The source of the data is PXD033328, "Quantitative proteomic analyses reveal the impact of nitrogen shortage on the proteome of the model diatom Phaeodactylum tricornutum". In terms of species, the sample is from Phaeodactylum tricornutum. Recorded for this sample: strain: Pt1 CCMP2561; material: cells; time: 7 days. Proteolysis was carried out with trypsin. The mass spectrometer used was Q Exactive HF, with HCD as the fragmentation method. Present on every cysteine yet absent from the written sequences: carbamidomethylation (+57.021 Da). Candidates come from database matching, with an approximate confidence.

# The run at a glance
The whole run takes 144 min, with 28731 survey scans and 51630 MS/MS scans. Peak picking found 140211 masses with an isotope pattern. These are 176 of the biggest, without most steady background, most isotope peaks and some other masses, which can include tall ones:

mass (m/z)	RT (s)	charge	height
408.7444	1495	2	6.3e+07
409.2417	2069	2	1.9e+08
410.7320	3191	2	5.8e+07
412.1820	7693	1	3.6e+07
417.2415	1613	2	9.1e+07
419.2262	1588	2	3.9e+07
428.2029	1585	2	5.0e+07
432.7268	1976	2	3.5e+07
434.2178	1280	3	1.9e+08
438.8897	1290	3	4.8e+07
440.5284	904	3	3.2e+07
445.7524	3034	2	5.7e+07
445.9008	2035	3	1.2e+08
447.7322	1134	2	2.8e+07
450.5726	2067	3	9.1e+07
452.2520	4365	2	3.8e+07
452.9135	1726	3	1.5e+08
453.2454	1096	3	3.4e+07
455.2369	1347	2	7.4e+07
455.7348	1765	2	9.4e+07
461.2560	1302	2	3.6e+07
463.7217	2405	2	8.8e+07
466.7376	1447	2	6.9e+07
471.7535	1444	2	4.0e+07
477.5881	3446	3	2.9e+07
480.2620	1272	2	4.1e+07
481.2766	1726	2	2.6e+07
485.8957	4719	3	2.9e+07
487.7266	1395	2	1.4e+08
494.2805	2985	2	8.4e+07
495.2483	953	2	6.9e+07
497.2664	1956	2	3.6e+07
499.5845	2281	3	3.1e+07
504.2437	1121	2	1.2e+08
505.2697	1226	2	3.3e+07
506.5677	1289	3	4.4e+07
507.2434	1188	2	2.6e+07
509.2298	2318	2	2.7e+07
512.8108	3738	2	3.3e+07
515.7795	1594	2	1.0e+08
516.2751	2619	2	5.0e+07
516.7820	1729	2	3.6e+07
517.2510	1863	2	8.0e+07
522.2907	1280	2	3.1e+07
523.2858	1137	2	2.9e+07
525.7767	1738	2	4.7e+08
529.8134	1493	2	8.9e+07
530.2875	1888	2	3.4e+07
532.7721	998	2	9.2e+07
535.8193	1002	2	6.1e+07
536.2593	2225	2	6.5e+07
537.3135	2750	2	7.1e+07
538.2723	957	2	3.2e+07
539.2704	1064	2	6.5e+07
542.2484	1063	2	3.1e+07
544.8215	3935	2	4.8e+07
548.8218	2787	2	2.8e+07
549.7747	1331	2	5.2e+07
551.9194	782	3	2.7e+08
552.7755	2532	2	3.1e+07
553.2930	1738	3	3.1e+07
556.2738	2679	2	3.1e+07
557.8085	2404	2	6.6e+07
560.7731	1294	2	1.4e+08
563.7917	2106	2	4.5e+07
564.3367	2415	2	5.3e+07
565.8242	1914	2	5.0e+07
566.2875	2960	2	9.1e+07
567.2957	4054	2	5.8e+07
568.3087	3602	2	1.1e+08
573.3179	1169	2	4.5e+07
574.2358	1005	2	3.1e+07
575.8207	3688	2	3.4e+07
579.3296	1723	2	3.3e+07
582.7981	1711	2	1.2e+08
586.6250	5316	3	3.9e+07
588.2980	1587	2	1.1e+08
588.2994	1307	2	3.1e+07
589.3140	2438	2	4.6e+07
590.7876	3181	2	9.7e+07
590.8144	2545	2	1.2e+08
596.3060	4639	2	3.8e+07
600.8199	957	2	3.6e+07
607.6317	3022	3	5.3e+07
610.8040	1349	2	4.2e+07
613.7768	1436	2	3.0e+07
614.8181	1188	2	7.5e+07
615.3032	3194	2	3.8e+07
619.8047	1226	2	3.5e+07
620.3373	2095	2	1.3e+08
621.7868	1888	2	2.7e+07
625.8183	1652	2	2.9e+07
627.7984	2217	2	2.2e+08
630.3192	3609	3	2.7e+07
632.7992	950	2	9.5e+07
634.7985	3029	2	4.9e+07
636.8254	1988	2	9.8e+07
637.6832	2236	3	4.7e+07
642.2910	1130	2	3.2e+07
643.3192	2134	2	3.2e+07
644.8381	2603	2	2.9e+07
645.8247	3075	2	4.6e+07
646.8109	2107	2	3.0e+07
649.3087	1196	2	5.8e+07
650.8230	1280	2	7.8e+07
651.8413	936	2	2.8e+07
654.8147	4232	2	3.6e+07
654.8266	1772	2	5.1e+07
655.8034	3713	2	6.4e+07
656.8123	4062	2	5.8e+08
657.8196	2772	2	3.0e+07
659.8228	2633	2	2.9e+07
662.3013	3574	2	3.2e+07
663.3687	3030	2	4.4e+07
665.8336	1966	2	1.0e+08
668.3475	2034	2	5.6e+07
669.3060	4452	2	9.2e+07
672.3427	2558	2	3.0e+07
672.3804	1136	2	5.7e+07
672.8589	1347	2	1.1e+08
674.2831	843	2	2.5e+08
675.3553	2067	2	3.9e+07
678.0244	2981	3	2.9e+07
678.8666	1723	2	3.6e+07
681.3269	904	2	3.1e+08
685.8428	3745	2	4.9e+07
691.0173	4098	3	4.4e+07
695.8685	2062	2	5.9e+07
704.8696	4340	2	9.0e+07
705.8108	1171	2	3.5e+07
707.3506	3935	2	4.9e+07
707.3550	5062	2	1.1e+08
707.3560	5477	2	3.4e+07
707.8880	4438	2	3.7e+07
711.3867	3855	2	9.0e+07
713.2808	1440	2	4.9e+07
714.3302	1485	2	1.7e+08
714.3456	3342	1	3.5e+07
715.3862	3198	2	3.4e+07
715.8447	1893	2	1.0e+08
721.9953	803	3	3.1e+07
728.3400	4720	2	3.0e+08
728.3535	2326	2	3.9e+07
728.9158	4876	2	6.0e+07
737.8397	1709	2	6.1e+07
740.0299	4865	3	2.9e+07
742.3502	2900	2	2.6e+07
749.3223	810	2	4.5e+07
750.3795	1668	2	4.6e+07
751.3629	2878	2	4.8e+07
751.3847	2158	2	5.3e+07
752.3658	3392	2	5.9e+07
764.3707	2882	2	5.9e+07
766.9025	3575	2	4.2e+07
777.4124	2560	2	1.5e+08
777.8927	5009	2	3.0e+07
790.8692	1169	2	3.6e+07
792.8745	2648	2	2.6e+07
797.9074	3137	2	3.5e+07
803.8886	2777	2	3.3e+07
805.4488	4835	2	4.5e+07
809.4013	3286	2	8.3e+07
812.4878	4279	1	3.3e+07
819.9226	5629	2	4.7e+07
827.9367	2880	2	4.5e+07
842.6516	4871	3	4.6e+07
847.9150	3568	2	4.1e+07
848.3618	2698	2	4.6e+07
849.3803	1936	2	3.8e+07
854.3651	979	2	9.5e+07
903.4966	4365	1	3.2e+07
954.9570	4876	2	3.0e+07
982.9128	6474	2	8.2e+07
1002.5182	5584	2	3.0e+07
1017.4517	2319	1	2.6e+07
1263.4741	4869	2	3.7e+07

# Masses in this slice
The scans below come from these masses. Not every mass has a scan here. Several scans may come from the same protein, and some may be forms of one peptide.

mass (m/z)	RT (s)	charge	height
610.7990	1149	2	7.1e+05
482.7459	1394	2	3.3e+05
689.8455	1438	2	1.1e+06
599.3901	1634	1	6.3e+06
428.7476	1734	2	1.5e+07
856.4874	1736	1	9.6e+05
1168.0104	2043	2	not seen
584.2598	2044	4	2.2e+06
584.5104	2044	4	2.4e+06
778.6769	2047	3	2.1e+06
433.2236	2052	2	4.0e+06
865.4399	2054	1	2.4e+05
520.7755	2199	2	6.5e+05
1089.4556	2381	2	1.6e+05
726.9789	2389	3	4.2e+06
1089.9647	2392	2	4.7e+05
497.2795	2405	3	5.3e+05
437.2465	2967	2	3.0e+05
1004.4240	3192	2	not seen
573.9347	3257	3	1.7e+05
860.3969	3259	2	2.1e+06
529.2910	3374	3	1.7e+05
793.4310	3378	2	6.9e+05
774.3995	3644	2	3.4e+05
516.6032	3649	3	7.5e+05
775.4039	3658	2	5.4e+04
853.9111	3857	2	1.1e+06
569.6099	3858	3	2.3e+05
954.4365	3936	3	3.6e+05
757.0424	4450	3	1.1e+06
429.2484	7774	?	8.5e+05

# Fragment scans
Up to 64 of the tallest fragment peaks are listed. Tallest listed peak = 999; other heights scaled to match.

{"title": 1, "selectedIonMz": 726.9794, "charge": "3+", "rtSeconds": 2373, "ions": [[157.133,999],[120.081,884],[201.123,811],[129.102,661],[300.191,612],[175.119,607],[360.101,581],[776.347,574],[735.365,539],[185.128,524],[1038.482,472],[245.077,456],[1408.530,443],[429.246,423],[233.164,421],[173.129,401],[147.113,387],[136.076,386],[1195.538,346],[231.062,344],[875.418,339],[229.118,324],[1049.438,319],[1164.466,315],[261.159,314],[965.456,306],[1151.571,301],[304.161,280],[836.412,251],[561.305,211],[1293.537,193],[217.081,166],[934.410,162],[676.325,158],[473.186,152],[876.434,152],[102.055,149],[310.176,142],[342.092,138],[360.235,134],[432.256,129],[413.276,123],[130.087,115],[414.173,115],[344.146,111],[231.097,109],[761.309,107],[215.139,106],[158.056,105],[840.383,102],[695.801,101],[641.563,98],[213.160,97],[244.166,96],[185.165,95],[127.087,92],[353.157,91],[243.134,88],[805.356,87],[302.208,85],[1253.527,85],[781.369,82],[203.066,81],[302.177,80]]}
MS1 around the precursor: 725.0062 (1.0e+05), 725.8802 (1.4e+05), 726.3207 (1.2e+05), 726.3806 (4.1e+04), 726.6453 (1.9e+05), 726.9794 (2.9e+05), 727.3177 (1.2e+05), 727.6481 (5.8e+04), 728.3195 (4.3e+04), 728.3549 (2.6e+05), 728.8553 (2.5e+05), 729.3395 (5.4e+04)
Best hit: LAIDDELDEDDEEDEKER picked at isotope +1
Reliability: confident, 99%
Protein: Uncharacterized protein (PHATRDRAFT_48573, B7G7Q5)
Peak annotations:
ion	m/z
imm E	102.055
a2	157.133
y1	175.119
b2	185.128
y2	304.161
internal DDE-18	342.092
internal IDD	344.146
internal DDE	360.101
y3	432.256
internal IDDE	473.186
y4	561.305
y5	676.325
y12^2+	761.309
y7	934.410
y8	1049.438
y9	1164.466
y11	1408.530

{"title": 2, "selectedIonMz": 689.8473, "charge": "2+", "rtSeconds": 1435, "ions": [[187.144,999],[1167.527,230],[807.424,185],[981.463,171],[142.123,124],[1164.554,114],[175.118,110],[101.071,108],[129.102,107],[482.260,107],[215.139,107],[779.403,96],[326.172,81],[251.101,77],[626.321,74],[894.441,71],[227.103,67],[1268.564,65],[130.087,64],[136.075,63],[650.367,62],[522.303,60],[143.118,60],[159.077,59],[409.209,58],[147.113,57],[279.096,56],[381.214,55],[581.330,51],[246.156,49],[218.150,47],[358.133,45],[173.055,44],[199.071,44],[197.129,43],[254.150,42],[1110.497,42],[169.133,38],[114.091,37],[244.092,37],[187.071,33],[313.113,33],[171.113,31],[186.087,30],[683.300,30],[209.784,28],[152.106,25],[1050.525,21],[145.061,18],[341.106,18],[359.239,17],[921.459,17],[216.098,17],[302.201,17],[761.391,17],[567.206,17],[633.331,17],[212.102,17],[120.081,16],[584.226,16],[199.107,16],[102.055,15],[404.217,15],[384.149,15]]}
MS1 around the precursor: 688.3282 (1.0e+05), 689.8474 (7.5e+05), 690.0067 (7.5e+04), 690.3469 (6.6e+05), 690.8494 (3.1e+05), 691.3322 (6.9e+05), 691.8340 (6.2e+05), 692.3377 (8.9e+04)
Best hit: no peptide assigned

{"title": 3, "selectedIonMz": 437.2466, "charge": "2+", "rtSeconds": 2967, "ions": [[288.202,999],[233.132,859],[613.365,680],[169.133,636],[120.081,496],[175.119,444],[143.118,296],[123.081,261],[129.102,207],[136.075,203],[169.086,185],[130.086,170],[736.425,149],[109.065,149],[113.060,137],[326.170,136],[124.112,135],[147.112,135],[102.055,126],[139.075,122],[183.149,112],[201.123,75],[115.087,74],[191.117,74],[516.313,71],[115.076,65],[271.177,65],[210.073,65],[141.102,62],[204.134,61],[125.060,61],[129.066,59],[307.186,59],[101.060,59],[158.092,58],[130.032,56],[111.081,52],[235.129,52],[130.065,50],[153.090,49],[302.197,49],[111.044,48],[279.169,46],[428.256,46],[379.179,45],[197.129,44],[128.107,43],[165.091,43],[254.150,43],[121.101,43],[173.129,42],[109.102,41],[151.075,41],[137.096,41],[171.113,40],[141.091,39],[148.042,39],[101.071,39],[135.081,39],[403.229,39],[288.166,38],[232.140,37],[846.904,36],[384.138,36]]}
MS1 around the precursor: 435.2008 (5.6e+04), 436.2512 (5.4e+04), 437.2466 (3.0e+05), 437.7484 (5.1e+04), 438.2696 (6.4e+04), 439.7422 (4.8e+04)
Best hit: M(+15.99)LPLDLR
Reliability: confident, 99%
Protein: Uncharacterized protein (PTTT1_LOCUS28836, A0A8J9T815)
Peak annotations:
ion	m/z
y1-17	158.092
y1	175.119
b2-64	197.129
a2	233.132
y2-17	271.177
y2	288.202
y5^2+	307.186
internal PLD	326.170
y3	403.229
y4	516.313
y5	613.365

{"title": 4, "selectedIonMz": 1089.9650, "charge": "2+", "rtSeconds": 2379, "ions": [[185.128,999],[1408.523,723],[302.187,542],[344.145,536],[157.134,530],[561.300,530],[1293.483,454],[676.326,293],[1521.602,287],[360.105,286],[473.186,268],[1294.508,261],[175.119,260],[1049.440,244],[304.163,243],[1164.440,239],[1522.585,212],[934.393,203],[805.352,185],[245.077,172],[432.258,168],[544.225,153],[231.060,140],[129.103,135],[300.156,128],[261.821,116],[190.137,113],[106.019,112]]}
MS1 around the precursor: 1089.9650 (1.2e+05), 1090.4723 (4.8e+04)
Best hit: LAIDDELDEDDEEDEKER picked at isotope +1
Reliability: confident, 99%
Protein: Uncharacterized protein (PHATRDRAFT_48573, B7G7Q5)
Peak annotations:
ion	m/z
a2	157.134
y1	175.119
b2	185.128
internal DD	231.060
internal DE	245.077
internal AID	300.156
y2	304.163
internal IDD	344.145
internal DDE	360.105
y3	432.258
internal IDDE	473.186
y4	561.300
y5	676.326
y7	934.393
y8	1049.440
y10	1293.483
y11	1408.523
y12	1521.602

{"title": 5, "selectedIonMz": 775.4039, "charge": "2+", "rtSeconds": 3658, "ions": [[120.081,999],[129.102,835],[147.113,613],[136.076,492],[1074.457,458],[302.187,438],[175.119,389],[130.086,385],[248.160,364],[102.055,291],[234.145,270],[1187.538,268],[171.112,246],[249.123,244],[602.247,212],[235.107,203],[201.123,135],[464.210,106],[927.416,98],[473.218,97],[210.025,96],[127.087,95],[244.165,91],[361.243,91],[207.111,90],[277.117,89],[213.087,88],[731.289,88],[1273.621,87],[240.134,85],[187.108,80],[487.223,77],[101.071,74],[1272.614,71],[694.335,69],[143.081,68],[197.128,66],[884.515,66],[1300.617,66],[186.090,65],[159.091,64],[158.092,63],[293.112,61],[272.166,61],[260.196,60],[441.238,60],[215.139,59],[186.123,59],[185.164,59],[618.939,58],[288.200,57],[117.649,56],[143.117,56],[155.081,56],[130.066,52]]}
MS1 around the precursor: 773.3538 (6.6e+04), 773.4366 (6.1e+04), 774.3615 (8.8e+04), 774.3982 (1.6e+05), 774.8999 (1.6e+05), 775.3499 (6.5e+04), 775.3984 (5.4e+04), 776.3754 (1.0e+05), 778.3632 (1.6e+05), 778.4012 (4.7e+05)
Best hit: SRQDDELTELLTK picked at isotope +2
Reliability: confident, 99%
Protein: t-SNARE coiled-coil homology domain-containing protein (PHATRDRAFT_44804, B7FVP9)
Peak annotations:
ion	m/z
imm Q	101.071
imm E	102.055
y1-18	129.102
y1-17	130.086
y1	147.113
y2	248.160
y3	361.243
b8-18^2+	464.210
b8^2+	473.218
b4	487.223
b5	602.247
b6	731.289
b8-18	927.416
b9	1074.457
b10	1187.538
b11	1300.617

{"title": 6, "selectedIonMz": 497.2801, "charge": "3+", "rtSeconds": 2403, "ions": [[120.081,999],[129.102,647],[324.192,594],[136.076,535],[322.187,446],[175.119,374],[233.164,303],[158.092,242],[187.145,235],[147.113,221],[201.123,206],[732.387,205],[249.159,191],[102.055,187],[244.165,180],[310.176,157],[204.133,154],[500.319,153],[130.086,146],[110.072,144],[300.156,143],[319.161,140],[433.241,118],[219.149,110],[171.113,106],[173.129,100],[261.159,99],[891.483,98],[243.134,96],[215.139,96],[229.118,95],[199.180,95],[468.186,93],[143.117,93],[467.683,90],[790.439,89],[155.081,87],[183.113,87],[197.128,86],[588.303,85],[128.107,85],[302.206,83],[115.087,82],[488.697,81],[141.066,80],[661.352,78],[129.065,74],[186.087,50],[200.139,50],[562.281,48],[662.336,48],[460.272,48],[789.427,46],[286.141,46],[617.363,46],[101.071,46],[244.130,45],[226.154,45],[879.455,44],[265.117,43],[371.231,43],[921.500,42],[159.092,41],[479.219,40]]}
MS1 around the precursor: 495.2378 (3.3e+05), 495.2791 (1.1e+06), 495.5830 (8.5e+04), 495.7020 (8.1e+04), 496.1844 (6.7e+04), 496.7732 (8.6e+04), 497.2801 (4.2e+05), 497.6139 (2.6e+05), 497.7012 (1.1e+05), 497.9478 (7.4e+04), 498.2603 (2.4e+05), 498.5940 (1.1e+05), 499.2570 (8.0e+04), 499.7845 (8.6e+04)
Best hit: LYTIQEEIGAKPK
Reliability: probable, 90%
Protein: t-SNARE coiled-coil homology domain-containing protein (PHATRDRAFT_44804, B7FVP9)
Peak annotations:
ion	m/z
imm Q	101.071
imm E	102.055
y1-18	129.102
y1-17	130.086
imm Y	136.076
y1	147.113
y2-18	226.154
y2	244.165
a2	249.159
y5	500.319
Probably mixed in: IFDALSQAK [z=2] - b2 261.159, y4 433.241, y6 617.363, y7 732.387, y8 879.455

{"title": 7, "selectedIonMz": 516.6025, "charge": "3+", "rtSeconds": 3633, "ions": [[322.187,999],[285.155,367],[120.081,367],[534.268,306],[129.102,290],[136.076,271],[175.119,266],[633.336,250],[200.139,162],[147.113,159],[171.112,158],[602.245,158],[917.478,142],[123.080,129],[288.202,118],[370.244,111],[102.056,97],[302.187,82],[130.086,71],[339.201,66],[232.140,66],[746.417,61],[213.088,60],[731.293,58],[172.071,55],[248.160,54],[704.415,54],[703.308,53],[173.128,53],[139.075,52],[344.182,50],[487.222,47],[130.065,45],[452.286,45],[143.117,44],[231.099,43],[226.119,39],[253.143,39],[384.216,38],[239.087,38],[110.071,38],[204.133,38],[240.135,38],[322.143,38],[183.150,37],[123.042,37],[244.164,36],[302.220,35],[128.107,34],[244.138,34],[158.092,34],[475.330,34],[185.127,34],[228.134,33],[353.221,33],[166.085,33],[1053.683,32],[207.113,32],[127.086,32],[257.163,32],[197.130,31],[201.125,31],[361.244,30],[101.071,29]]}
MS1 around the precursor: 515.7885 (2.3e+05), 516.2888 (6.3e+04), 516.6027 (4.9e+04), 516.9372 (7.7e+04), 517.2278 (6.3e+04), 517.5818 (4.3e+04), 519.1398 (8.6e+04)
Best hit: SRQDDELTELLTK
Reliability: probable, 90%
Protein: t-SNARE coiled-coil homology domain-containing protein (PHATRDRAFT_44804, B7FVP9)
Peak annotations:
ion	m/z
imm Q	101.071
imm E	102.056
y1-18	129.102
y1-17	130.086
y1	147.113
b2	244.138
y2	248.160
y5^2+	302.187
y3	361.244
b4	487.222
b5	602.245
y6	704.415
b6	731.293
Probably mixed in: LGNIVPDFR [z=2] - b2 171.112, y1 175.119, b3 285.155, y2 322.187, y4 534.268, y5 633.336, y6 746.417, y8 917.478

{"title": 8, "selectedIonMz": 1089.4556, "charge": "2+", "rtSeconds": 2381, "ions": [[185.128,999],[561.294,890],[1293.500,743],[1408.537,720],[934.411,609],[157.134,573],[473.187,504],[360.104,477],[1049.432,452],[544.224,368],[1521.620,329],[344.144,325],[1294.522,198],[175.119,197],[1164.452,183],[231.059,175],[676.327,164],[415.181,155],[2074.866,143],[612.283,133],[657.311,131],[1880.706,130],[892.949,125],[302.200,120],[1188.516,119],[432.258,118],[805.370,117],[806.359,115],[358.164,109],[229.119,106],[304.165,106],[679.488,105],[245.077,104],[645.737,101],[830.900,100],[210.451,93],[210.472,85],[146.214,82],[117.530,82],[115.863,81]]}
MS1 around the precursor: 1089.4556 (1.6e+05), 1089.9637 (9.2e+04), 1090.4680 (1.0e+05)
Best hit: LAIDDELDEDDEEDEKER
Reliability: probable, 90%
Protein: Uncharacterized protein (PHATRDRAFT_48573, B7G7Q5)
Peak annotations:
ion	m/z
a2	157.134
y1	175.119
b2	185.128
internal ID	229.119
internal DD	231.059
internal DE	245.077
y2	304.165
internal IDD	344.144
internal DEL	358.164
internal DDE	360.104
internal AIDD	415.181
y3	432.258
internal IDDE	473.187
y4	561.294
b6	657.311
y5	676.327
y6	805.370
y7	934.411
y8	1049.432
y9	1164.452
y10	1293.500
y11	1408.537
y12	1521.620
y15	1880.706

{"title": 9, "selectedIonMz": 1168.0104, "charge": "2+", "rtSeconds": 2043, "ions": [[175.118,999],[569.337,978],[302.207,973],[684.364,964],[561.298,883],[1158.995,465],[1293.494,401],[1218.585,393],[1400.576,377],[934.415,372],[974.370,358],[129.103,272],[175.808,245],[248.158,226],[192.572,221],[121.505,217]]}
Best hit: RLAIDDELDEDDEEDEKER picked at isotope +1
Reliability: probable, 90%
Protein: Uncharacterized protein (PHATRDRAFT_48573, B7G7Q5)
Peak annotations:
ion	m/z
y1	175.118
y4	561.298
b5	569.337
b6	684.364
y7	934.415
parent-17^2+	1158.995
y10	1293.494

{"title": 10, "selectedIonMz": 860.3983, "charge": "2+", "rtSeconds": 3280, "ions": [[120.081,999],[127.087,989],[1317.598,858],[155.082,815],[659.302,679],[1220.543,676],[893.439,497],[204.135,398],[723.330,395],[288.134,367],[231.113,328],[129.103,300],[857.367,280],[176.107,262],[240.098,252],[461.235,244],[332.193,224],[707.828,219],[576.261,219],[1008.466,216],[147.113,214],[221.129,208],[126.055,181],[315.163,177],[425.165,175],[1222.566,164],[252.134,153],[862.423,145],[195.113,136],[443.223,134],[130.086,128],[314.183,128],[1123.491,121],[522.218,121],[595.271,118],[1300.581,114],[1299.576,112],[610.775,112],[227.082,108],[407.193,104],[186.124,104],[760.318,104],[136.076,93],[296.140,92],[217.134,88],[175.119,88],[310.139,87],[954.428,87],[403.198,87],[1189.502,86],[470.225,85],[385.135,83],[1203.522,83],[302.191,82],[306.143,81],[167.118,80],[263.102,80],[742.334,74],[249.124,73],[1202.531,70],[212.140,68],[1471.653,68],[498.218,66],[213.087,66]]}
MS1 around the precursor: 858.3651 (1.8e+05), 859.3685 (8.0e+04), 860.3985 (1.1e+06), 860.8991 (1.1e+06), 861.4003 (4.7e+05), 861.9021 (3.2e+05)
Best hit: FTGPPPDDGIFDEQGK
Reliability: confident, 99%
Protein: Uncharacterized protein (PHATRDRAFT_48573, B7G7Q5)
Peak annotations:
ion	m/z
imm F	120.081
internal GP-28	127.087
y1-18	129.103
y1-17	130.086
y1	147.113
internal GP	155.082
internal PP-28	167.118
y2-18	186.124
internal PP	195.113
y2	204.135
internal PD	213.087
a2	221.129
b2-18	231.113
b2	249.124
internal GPP	252.134
internal FD	263.102
b3-18	288.134
b3	306.143
internal PPD	310.139
y3-18	314.183
y3-17	315.163
y3	332.193
internal PDDG	385.135
b4	403.198
internal PPPD	407.193
internal PPDD	425.165
y4-18	443.223
y4	461.235
internal PDDGI	498.218
internal PPPDD	522.218
y5	576.261
internal PPDDGI	595.271
y11^2+	610.775
y12^2+	659.302
y13^2+	707.828
y6	723.330
y8	893.439
y9	1008.466
y10	1123.491
y11-18	1202.531
y11-17	1203.522
y11	1220.543
y12-18	1299.576
y12-17	1300.581
y12	1317.598

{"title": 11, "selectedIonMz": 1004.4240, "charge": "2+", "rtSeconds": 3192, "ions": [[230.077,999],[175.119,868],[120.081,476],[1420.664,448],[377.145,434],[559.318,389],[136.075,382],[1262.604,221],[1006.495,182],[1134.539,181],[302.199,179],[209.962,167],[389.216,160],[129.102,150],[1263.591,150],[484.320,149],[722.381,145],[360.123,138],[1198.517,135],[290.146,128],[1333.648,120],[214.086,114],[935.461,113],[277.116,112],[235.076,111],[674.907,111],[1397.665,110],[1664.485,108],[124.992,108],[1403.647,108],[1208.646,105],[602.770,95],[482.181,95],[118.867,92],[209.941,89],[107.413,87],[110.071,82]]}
Best hit: DNFM(+15.99)SAQEAM(+15.99)EYGLVDR
Reliability: confident, 99%
Protein: ATP-dependent Clp protease proteolytic subunit (clpP, B7G512)
Peak annotations:
ion	m/z
imm F	120.081
imm Y	136.075
y1	175.119
b2	230.077
internal M(+15.99)S	235.076
y2	290.146
b3-17	360.123
b3	377.145
y3	389.216
y5	559.318
y6	722.381
y10-64	1134.539
y11-64	1262.604
y13-64	1420.664

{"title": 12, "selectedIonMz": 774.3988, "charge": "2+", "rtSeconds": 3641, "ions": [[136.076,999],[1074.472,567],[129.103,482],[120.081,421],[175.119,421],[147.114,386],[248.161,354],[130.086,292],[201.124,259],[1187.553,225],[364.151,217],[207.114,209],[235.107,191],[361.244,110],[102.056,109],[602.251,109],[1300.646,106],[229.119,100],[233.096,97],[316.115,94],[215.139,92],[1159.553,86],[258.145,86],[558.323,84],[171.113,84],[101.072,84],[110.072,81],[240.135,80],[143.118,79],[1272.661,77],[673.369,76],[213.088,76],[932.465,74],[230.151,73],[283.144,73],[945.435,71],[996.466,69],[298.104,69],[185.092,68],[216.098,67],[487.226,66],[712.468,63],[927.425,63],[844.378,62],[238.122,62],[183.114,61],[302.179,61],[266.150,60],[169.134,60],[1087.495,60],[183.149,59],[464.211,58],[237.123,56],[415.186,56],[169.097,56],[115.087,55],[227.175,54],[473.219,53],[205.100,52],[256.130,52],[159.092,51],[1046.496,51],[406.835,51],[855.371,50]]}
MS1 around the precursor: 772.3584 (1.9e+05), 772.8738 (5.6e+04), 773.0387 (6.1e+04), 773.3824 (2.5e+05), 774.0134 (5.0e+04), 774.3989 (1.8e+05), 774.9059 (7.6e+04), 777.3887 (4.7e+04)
Same neutral mass as scan 7, in a different charge state and at about the same time. Recurring here: that scan's b4, b5, y1, y2 and y3.
Best hit: SRQDDELTELLTK
Reliability: confident, 99%
Protein: t-SNARE coiled-coil homology domain-containing protein (PHATRDRAFT_44804, B7FVP9)
Peak annotations:
ion	m/z
imm Q	101.072
imm E	102.056
y1-18	129.103
y1-17	130.086
y1	147.114
y2-18	230.151
y2	248.161
y3	361.244
b8-18^2+	464.211
b8^2+	473.219
b4	487.226
b5	602.251
b7	844.378
b8-18	927.425
b8	945.435
b9	1074.472
y10-17	1159.553
b10	1187.553
b11	1300.646

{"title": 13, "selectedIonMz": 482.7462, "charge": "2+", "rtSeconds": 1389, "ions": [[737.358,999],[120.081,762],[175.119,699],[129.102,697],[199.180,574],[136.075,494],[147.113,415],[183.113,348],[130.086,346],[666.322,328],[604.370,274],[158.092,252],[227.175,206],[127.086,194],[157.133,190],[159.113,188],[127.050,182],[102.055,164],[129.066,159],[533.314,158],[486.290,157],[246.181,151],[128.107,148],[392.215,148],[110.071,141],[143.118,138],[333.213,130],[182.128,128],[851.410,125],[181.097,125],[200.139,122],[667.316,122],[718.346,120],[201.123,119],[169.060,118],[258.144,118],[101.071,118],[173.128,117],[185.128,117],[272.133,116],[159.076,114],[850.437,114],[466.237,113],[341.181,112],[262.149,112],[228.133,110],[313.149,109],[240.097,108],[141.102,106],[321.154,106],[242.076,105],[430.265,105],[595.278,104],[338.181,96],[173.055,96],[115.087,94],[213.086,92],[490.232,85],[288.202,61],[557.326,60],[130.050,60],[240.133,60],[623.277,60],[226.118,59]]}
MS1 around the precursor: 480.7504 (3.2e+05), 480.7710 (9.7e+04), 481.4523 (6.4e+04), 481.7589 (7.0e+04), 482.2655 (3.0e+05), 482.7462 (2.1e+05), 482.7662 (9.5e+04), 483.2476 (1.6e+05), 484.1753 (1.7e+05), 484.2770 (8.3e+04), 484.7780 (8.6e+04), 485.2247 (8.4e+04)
Best hit: INAGAFESR
Reliability: confident, 98%
Protein: SET domain-containing protein (PHATRDRAFT_45722, B7FZJ6)
Peak annotations:
ion	m/z
imm E	102.055
imm F	120.081
y1-17	158.092
y1	175.119
a2	200.139
b2	228.133
y2	262.149
b4-18	338.181
y6	666.322
y7	737.358
y8	851.410

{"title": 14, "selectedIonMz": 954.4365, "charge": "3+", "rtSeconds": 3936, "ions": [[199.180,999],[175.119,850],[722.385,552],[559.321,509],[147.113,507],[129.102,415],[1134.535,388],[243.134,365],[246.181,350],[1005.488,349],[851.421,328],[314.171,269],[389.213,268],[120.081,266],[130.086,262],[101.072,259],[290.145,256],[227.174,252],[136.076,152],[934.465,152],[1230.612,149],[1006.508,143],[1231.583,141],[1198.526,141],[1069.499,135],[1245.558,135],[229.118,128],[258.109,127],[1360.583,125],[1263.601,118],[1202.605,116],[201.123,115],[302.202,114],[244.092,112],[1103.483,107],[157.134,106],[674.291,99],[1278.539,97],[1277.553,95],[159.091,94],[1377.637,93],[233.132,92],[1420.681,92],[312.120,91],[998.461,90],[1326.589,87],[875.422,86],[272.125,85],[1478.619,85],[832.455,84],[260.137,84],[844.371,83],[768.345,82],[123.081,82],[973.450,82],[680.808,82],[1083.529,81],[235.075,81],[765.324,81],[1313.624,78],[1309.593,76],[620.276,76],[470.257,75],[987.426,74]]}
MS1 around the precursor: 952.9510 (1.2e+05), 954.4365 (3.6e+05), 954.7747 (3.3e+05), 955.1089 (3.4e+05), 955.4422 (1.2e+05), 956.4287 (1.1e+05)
Compared with scan 11, this peptide measures about 853.45 Da heavier. The peaks in common include that scan's y1, y2, y3, y5 and y6. Shifted by that mass: that scan's b2 to 1083.529 (b9 here), b3 to 1230.612 (b10 here).
Best hit: IIQDLDRDNFM(+15.99)SAQEAM(+15.99)EYGLVDR
Reliability: confident, 99%
Protein: ATP-dependent Clp protease proteolytic subunit (clpP, B7G512)
Peak annotations:
ion	m/z
imm Q	101.072
imm F	120.081
imm Y	136.076
y1	175.119
a2	199.180
internal DL-28	201.123
b2	227.174
internal DL	229.118
internal M(+15.99)S	235.075
internal QD	244.092
internal QE	258.109
y2	290.145
y3	389.213
b4	470.257
y5	559.321
b11-17^2+	680.808
y6	722.385
y7	851.421
y8-64	934.465
y8	998.461
y9	1069.499
b9	1083.529
y10-64	1134.535
y10	1198.526
a10	1202.605
b10	1230.612
y11-17	1309.593
y11	1326.589
b11	1377.637

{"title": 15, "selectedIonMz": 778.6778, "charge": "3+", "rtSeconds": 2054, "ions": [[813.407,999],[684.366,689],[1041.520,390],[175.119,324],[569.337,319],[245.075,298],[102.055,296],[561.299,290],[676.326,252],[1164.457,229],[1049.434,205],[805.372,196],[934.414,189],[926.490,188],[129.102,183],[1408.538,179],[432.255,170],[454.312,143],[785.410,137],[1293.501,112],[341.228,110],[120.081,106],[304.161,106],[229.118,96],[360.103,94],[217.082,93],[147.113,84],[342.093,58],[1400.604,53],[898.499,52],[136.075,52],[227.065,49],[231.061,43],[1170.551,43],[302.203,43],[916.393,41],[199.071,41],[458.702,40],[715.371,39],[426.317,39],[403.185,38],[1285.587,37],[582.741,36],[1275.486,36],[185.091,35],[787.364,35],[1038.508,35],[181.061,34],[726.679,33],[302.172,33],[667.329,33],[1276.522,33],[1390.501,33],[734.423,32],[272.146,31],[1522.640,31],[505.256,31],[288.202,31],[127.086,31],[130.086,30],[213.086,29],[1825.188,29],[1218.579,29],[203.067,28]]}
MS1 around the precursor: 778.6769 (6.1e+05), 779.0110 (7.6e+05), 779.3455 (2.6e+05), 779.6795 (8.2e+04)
Relative to scan 8, the neutral mass is about 156.11 Da heavier. The peaks in common include scan 8's y4, y5, y6, y7, y8, y9, y10 and y11. Shifted by that mass: scan 8's b6 to 813.407 (b7 here).
Best hit: RLAIDDELDEDDEEDEKER
Reliability: confident, 99%
Protein: Uncharacterized protein (PHATRDRAFT_48573, B7G7Q5)
Peak annotations:
ion	m/z
imm E	102.055
b2-17^2+	127.086
y1	175.119
internal DD-28	203.067
internal DE-28	217.082
internal DE-18	227.065
internal ID	229.118
internal DD	231.061
internal DE	245.075
y4-18^2+	272.146
y2	304.161
b3	341.228
internal DDE-18	342.093
internal DDE	360.103
y6^2+	403.185
a4	426.317
y3	432.255
b4	454.312
y7-18^2+	458.702
y4	561.299
b5	569.337
y9^2+	582.741
b6-17	667.329
y5	676.326
b6	684.366
a7	785.410
y6-18	787.364
y6	805.372
b7	813.407
a8	898.499
y7-18	916.393
b8	926.490
y7	934.414
b9	1041.520
y8	1049.434
y9	1164.457
b10	1170.551
y10-18	1275.486
b11	1285.587
y10	1293.501
y11-18	1390.501
b12	1400.604
y11	1408.538

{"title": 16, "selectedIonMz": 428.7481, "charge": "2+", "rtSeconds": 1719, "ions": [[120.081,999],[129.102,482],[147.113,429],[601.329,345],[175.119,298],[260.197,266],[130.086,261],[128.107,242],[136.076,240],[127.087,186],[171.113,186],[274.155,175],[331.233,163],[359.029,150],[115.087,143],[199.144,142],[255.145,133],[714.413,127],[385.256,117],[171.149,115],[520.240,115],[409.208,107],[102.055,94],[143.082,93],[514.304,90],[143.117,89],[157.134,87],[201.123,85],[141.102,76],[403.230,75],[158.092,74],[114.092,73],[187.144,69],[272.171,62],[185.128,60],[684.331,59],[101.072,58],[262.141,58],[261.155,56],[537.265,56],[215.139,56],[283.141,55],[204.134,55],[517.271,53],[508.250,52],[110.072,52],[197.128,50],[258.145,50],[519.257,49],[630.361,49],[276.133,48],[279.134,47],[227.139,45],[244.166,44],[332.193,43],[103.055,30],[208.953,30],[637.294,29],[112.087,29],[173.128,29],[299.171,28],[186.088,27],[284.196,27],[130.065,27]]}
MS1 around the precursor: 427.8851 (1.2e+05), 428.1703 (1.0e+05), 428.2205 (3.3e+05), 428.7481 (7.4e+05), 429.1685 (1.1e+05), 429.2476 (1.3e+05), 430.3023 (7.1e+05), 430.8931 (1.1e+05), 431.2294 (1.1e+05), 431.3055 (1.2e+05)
Best hit: AALSELPR
Reliability: confident, 99%
Protein: Uncharacterized protein (PHATRDRAFT_48573, B7G7Q5)
Peak annotations:
ion	m/z
imm E	102.055
imm R-17	112.087
a2	115.087
b2	143.082
y1-17	158.092
y1	175.119
y2-17	255.145
y2	272.171
y3	385.256
y4	514.304
y5	601.329
y6	714.413

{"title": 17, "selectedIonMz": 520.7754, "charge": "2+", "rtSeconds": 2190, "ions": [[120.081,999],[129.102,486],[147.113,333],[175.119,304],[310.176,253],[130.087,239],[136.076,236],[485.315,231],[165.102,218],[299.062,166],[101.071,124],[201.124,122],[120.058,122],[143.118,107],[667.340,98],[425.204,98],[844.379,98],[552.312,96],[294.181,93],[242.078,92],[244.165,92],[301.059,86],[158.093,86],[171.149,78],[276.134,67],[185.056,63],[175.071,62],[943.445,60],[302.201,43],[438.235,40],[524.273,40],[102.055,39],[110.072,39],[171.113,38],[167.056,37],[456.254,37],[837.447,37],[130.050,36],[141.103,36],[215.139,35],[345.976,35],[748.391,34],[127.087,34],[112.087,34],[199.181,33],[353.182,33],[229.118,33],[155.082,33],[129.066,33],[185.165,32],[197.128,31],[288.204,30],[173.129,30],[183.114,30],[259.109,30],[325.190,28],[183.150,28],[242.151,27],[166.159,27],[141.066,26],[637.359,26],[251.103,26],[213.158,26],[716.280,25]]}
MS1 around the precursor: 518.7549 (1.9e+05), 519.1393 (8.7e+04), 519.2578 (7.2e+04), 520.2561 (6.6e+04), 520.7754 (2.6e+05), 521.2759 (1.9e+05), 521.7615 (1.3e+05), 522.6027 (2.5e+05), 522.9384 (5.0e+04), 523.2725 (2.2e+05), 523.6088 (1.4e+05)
Best hit: FQQLVDYK
Reliability: confident, 99%
Protein: Helicase-associated domain-containing protein (PTTT1_LOCUS10003, A0A8J9SY28)
Peak annotations:
ion	m/z
imm Q	101.071
imm F	120.081
y1-18	129.102
y1-17	130.087
imm Y	136.076
y1	147.113
b2-17	259.109
b2	276.134
y2	310.176
y3	425.204
y7-18^2+	438.235
y4	524.273
y5	637.359
y6-17	748.391

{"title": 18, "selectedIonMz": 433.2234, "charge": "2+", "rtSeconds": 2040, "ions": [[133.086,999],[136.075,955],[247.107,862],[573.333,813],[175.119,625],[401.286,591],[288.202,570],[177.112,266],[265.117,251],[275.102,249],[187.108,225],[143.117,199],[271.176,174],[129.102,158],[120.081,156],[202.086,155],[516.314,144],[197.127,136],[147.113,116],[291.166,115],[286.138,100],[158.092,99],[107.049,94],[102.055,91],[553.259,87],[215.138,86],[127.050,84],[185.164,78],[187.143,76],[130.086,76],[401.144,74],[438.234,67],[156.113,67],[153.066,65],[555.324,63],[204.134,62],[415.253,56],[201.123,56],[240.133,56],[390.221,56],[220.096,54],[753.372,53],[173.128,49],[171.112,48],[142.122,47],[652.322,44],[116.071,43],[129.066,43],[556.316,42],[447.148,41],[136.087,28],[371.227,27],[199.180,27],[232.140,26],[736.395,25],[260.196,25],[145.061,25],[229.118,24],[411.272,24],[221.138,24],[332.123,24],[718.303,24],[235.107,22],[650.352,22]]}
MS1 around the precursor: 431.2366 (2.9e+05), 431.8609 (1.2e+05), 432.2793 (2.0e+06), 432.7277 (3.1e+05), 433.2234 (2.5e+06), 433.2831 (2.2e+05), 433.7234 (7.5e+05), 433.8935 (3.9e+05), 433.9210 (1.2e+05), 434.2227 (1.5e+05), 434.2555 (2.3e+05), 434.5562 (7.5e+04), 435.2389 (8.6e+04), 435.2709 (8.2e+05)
Best hit: EYGDILR
Reliability: confident, 98%
Protein: Uncharacterized protein (PHATRDRAFT_48573, B7G7Q5)
Peak annotations:
ion	m/z
a1	102.055
imm Y	136.075
y1-17	158.092
y1	175.119
internal DI-28	201.123
internal DI	229.118
a2	265.117
y2-17	271.176
b2-18	275.102
internal GDI	286.138
y2	288.202
b3-18	332.123
y3	401.286
b4-18	447.148
y4	516.314
y5-18	555.324
y5	573.333
y6	736.395

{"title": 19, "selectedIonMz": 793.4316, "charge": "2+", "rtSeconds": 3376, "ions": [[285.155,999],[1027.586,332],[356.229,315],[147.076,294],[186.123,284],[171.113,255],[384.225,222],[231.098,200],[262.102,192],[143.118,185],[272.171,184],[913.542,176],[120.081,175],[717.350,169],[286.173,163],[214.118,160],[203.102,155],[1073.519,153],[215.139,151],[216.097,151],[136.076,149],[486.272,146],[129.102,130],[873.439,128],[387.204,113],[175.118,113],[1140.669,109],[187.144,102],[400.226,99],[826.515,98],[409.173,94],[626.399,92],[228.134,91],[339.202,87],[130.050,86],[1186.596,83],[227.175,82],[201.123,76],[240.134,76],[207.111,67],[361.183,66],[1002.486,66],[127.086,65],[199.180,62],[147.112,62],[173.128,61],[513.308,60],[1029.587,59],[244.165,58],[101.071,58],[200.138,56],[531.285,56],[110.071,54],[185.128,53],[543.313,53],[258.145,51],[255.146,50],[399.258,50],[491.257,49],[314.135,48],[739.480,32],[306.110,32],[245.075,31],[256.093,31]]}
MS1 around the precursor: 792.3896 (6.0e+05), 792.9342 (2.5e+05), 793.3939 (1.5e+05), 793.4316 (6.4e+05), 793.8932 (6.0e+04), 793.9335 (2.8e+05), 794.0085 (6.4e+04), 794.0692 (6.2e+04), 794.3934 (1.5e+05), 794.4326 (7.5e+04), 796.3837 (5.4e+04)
Best hit: TETNINSSILLQPR
Reliability: confident, 99%
Protein: Uncharacterized protein (PTTT1_LOCUS28836, A0A8J9T815)
Peak annotations:
ion	m/z
imm Q	101.071
y1	175.118
a2	203.102
b2	231.098
y2-17	255.146
y2	272.171
b3-18	314.135
internal LQP	339.202
y3	400.226
y4	513.308
y5	626.399
y6	739.480
y7	826.515
y8	913.542
y9	1027.586
y10	1140.669

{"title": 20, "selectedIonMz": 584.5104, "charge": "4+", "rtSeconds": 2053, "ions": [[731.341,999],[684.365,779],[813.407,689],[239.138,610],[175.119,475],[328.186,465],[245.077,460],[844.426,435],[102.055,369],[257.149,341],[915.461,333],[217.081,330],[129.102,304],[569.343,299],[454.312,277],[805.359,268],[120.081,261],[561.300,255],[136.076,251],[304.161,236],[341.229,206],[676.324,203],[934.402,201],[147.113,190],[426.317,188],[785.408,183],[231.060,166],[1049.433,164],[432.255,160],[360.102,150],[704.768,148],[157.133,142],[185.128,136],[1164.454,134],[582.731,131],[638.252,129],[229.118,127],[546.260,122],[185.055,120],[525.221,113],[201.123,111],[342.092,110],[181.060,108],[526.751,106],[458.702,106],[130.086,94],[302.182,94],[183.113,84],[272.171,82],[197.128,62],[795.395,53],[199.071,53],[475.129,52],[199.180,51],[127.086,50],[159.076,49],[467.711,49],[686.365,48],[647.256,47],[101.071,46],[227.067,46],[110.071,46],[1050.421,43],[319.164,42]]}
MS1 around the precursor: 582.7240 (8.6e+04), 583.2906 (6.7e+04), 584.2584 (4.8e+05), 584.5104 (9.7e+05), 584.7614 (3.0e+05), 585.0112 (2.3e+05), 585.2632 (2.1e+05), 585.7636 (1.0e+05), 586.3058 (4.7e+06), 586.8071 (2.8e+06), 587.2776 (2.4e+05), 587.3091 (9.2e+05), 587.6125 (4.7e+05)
Best hit: RLAIDDELDEDDEEDEKER picked at isotope +1
Reliability: confident, 99%
Protein: Uncharacterized protein (PHATRDRAFT_48573, B7G7Q5)
Peak annotations:
ion	m/z
imm E	102.055
b2-17^2+	127.086
y1	175.119
y2	304.161
b3	341.229
internal DDE-18	342.092
internal DDE	360.102
a4	426.317
y3	432.255
b4	454.312
y7-18^2+	458.702
y7^2+	467.711
internal DEDD	475.129
y8^2+	525.221
y4	561.300
b5	569.343
y9^2+	582.731
y10-18^2+	638.252
y10^2+	647.256
y5	676.324
b6	684.365
y11^2+	704.768
a7	785.408
b7-18	795.395
y6	805.359
b7	813.407
y7	934.402
y8	1049.433
y9	1164.454

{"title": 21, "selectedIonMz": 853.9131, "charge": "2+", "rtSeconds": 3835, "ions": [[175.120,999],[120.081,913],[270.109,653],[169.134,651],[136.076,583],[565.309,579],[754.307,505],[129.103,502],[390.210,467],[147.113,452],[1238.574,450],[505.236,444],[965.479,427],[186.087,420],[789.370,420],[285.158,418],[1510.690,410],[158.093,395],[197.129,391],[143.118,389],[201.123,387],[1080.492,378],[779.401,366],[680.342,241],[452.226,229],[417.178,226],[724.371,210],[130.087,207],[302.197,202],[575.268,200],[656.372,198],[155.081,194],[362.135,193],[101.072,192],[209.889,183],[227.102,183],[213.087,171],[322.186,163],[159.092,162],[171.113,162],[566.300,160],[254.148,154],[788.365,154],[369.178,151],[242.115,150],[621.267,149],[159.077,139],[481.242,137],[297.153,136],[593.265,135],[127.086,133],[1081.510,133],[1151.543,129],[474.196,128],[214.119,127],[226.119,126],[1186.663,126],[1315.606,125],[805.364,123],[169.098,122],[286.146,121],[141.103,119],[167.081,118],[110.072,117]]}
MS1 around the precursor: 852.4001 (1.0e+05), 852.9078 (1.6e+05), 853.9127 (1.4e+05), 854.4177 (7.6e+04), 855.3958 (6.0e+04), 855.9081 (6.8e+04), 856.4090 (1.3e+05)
Best hit: VPGSQSADWVDIYNR
Reliability: confident, 99%
Protein: ATP-dependent Clp protease proteolytic subunit (clpP, B7G512)
Peak annotations:
ion	m/z
imm Q	101.072
imm Y	136.076
y1-17	158.093
imm W	159.092
a2	169.134
y1	175.120
b2	197.129
internal PGS	242.115
b3	254.148
y3	452.226
y4	565.309
y5	680.342
y6	779.401
y7	965.479
y8	1080.492
y9	1151.543
y10	1238.574
y13	1510.690

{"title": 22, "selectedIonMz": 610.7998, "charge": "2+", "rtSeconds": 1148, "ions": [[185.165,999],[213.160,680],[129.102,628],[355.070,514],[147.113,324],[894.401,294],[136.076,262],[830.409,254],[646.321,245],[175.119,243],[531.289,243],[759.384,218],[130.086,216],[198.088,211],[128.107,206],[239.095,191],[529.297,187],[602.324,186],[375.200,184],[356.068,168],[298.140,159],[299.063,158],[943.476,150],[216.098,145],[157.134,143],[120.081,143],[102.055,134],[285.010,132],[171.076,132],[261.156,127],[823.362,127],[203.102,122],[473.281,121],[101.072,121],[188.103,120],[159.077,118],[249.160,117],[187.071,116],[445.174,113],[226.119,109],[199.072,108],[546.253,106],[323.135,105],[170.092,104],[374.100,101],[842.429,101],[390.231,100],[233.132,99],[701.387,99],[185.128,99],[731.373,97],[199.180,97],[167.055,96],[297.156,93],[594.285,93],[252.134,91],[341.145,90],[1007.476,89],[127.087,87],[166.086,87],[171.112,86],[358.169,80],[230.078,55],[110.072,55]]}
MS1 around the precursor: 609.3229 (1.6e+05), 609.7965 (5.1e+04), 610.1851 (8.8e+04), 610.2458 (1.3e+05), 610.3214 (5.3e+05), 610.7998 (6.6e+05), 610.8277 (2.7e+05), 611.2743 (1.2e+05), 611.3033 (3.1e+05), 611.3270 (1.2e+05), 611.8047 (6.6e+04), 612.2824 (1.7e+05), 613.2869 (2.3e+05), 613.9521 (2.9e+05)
Best hit: QSVM(+15.99)LDGVNNK
Reliability: confident, 99%
Protein: t-SNARE coiled-coil homology domain-containing protein (PHATRDRAFT_44804, B7FVP9)
Peak annotations:
ion	m/z
a1	101.072
y1-18	129.102
y1-17	130.086
y1	147.113
a2	188.103
b2-18	198.088
b2-17	199.072
b2	216.098
y2	261.156
b3-18	297.156
b3-17	298.140
y3-17	358.169
y3	375.200
b4-17	445.174
y5	531.289
y6	646.321

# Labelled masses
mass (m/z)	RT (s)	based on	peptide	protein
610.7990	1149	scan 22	QSVM(+15.99)LDGVNNK	t-SNARE coiled-coil homology domain-containing protein (B7FVP9)
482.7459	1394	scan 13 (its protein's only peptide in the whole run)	INAGAFESR	SET domain-containing protein (B7FZJ6) (rests on one peptide)
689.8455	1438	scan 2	unknown	-
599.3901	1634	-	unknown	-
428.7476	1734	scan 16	AALSELPR	Uncharacterized protein (B7G7Q5)
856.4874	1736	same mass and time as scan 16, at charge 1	AALSELPR	Uncharacterized protein (B7G7Q5)
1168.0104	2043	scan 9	RLAIDDELDEDDEEDEKER picked at isotope +1	Uncharacterized protein (B7G7Q5)
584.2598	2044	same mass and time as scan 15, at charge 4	RLAIDDELDEDDEEDEKER	Uncharacterized protein (B7G7Q5)
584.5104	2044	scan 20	RLAIDDELDEDDEEDEKER picked at isotope +1	Uncharacterized protein (B7G7Q5)
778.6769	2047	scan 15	RLAIDDELDEDDEEDEKER	Uncharacterized protein (B7G7Q5)
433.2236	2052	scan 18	EYGDILR	Uncharacterized protein (B7G7Q5)
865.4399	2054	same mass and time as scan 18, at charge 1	EYGDILR	Uncharacterized protein (B7G7Q5)
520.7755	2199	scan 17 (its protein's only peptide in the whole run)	FQQLVDYK	Helicase-associated domain-containing protein (A0A8J9SY28) (rests on one peptide)
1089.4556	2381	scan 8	LAIDDELDEDDEEDEKER	Uncharacterized protein (B7G7Q5)
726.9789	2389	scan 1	LAIDDELDEDDEEDEKER picked at isotope +1	Uncharacterized protein (B7G7Q5)
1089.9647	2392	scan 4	LAIDDELDEDDEEDEKER picked at isotope +1	Uncharacterized protein (B7G7Q5)
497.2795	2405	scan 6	LYTIQEEIGAKPK	t-SNARE coiled-coil homology domain-containing protein (B7FVP9)
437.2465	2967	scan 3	M(+15.99)LPLDLR	Uncharacterized protein (A0A8J9T815)
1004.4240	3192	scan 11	DNFM(+15.99)SAQEAM(+15.99)EYGLVDR	clpP
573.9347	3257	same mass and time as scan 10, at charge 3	FTGPPPDDGIFDEQGK	Uncharacterized protein (B7G7Q5)
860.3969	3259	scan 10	FTGPPPDDGIFDEQGK	Uncharacterized protein (B7G7Q5)
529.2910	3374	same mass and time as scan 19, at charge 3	TETNINSSILLQPR	Uncharacterized protein (A0A8J9T815)
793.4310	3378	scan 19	TETNINSSILLQPR	Uncharacterized protein (A0A8J9T815)
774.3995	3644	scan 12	SRQDDELTELLTK	t-SNARE coiled-coil homology domain-containing protein (B7FVP9)
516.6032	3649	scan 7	SRQDDELTELLTK	t-SNARE coiled-coil homology domain-containing protein (B7FVP9)
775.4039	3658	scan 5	SRQDDELTELLTK picked at isotope +2	t-SNARE coiled-coil homology domain-containing protein (B7FVP9)
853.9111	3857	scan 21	VPGSQSADWVDIYNR	clpP
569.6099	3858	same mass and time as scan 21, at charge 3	VPGSQSADWVDIYNR	clpP
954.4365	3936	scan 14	IIQDLDRDNFM(+15.99)SAQEAM(+15.99)EYGLVDR	clpP
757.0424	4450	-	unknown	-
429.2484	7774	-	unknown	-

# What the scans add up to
- Scans 1, 4, 8, 9, 10, 15, 16, 18 and 20: 5 peptides of Uncharacterized protein (PHATRDRAFT_48573, B7G7Q5). These scans cover residues 538-564, 574-589 and 622-628 of its 648 residues.
- Scans 3 and 19: 2 peptides of Uncharacterized protein (PTTT1_LOCUS28836, A0A8J9T815). These scans cover residues 43-49 and 91-104 of its 228 residues.
- Scans 5, 6, 7, 12 and 22: 3 peptides of t-SNARE coiled-coil homology domain-containing protein (PHATRDRAFT_44804, B7FVP9). These scans cover residues 6-31 and 255-265 of its 320 residues.
- Scans 11, 14 and 21: 3 peptides of ATP-dependent Clp protease proteolytic subunit (clpP, B7G512). These scans cover residues 23-37 and 179-202 of its 214 residues.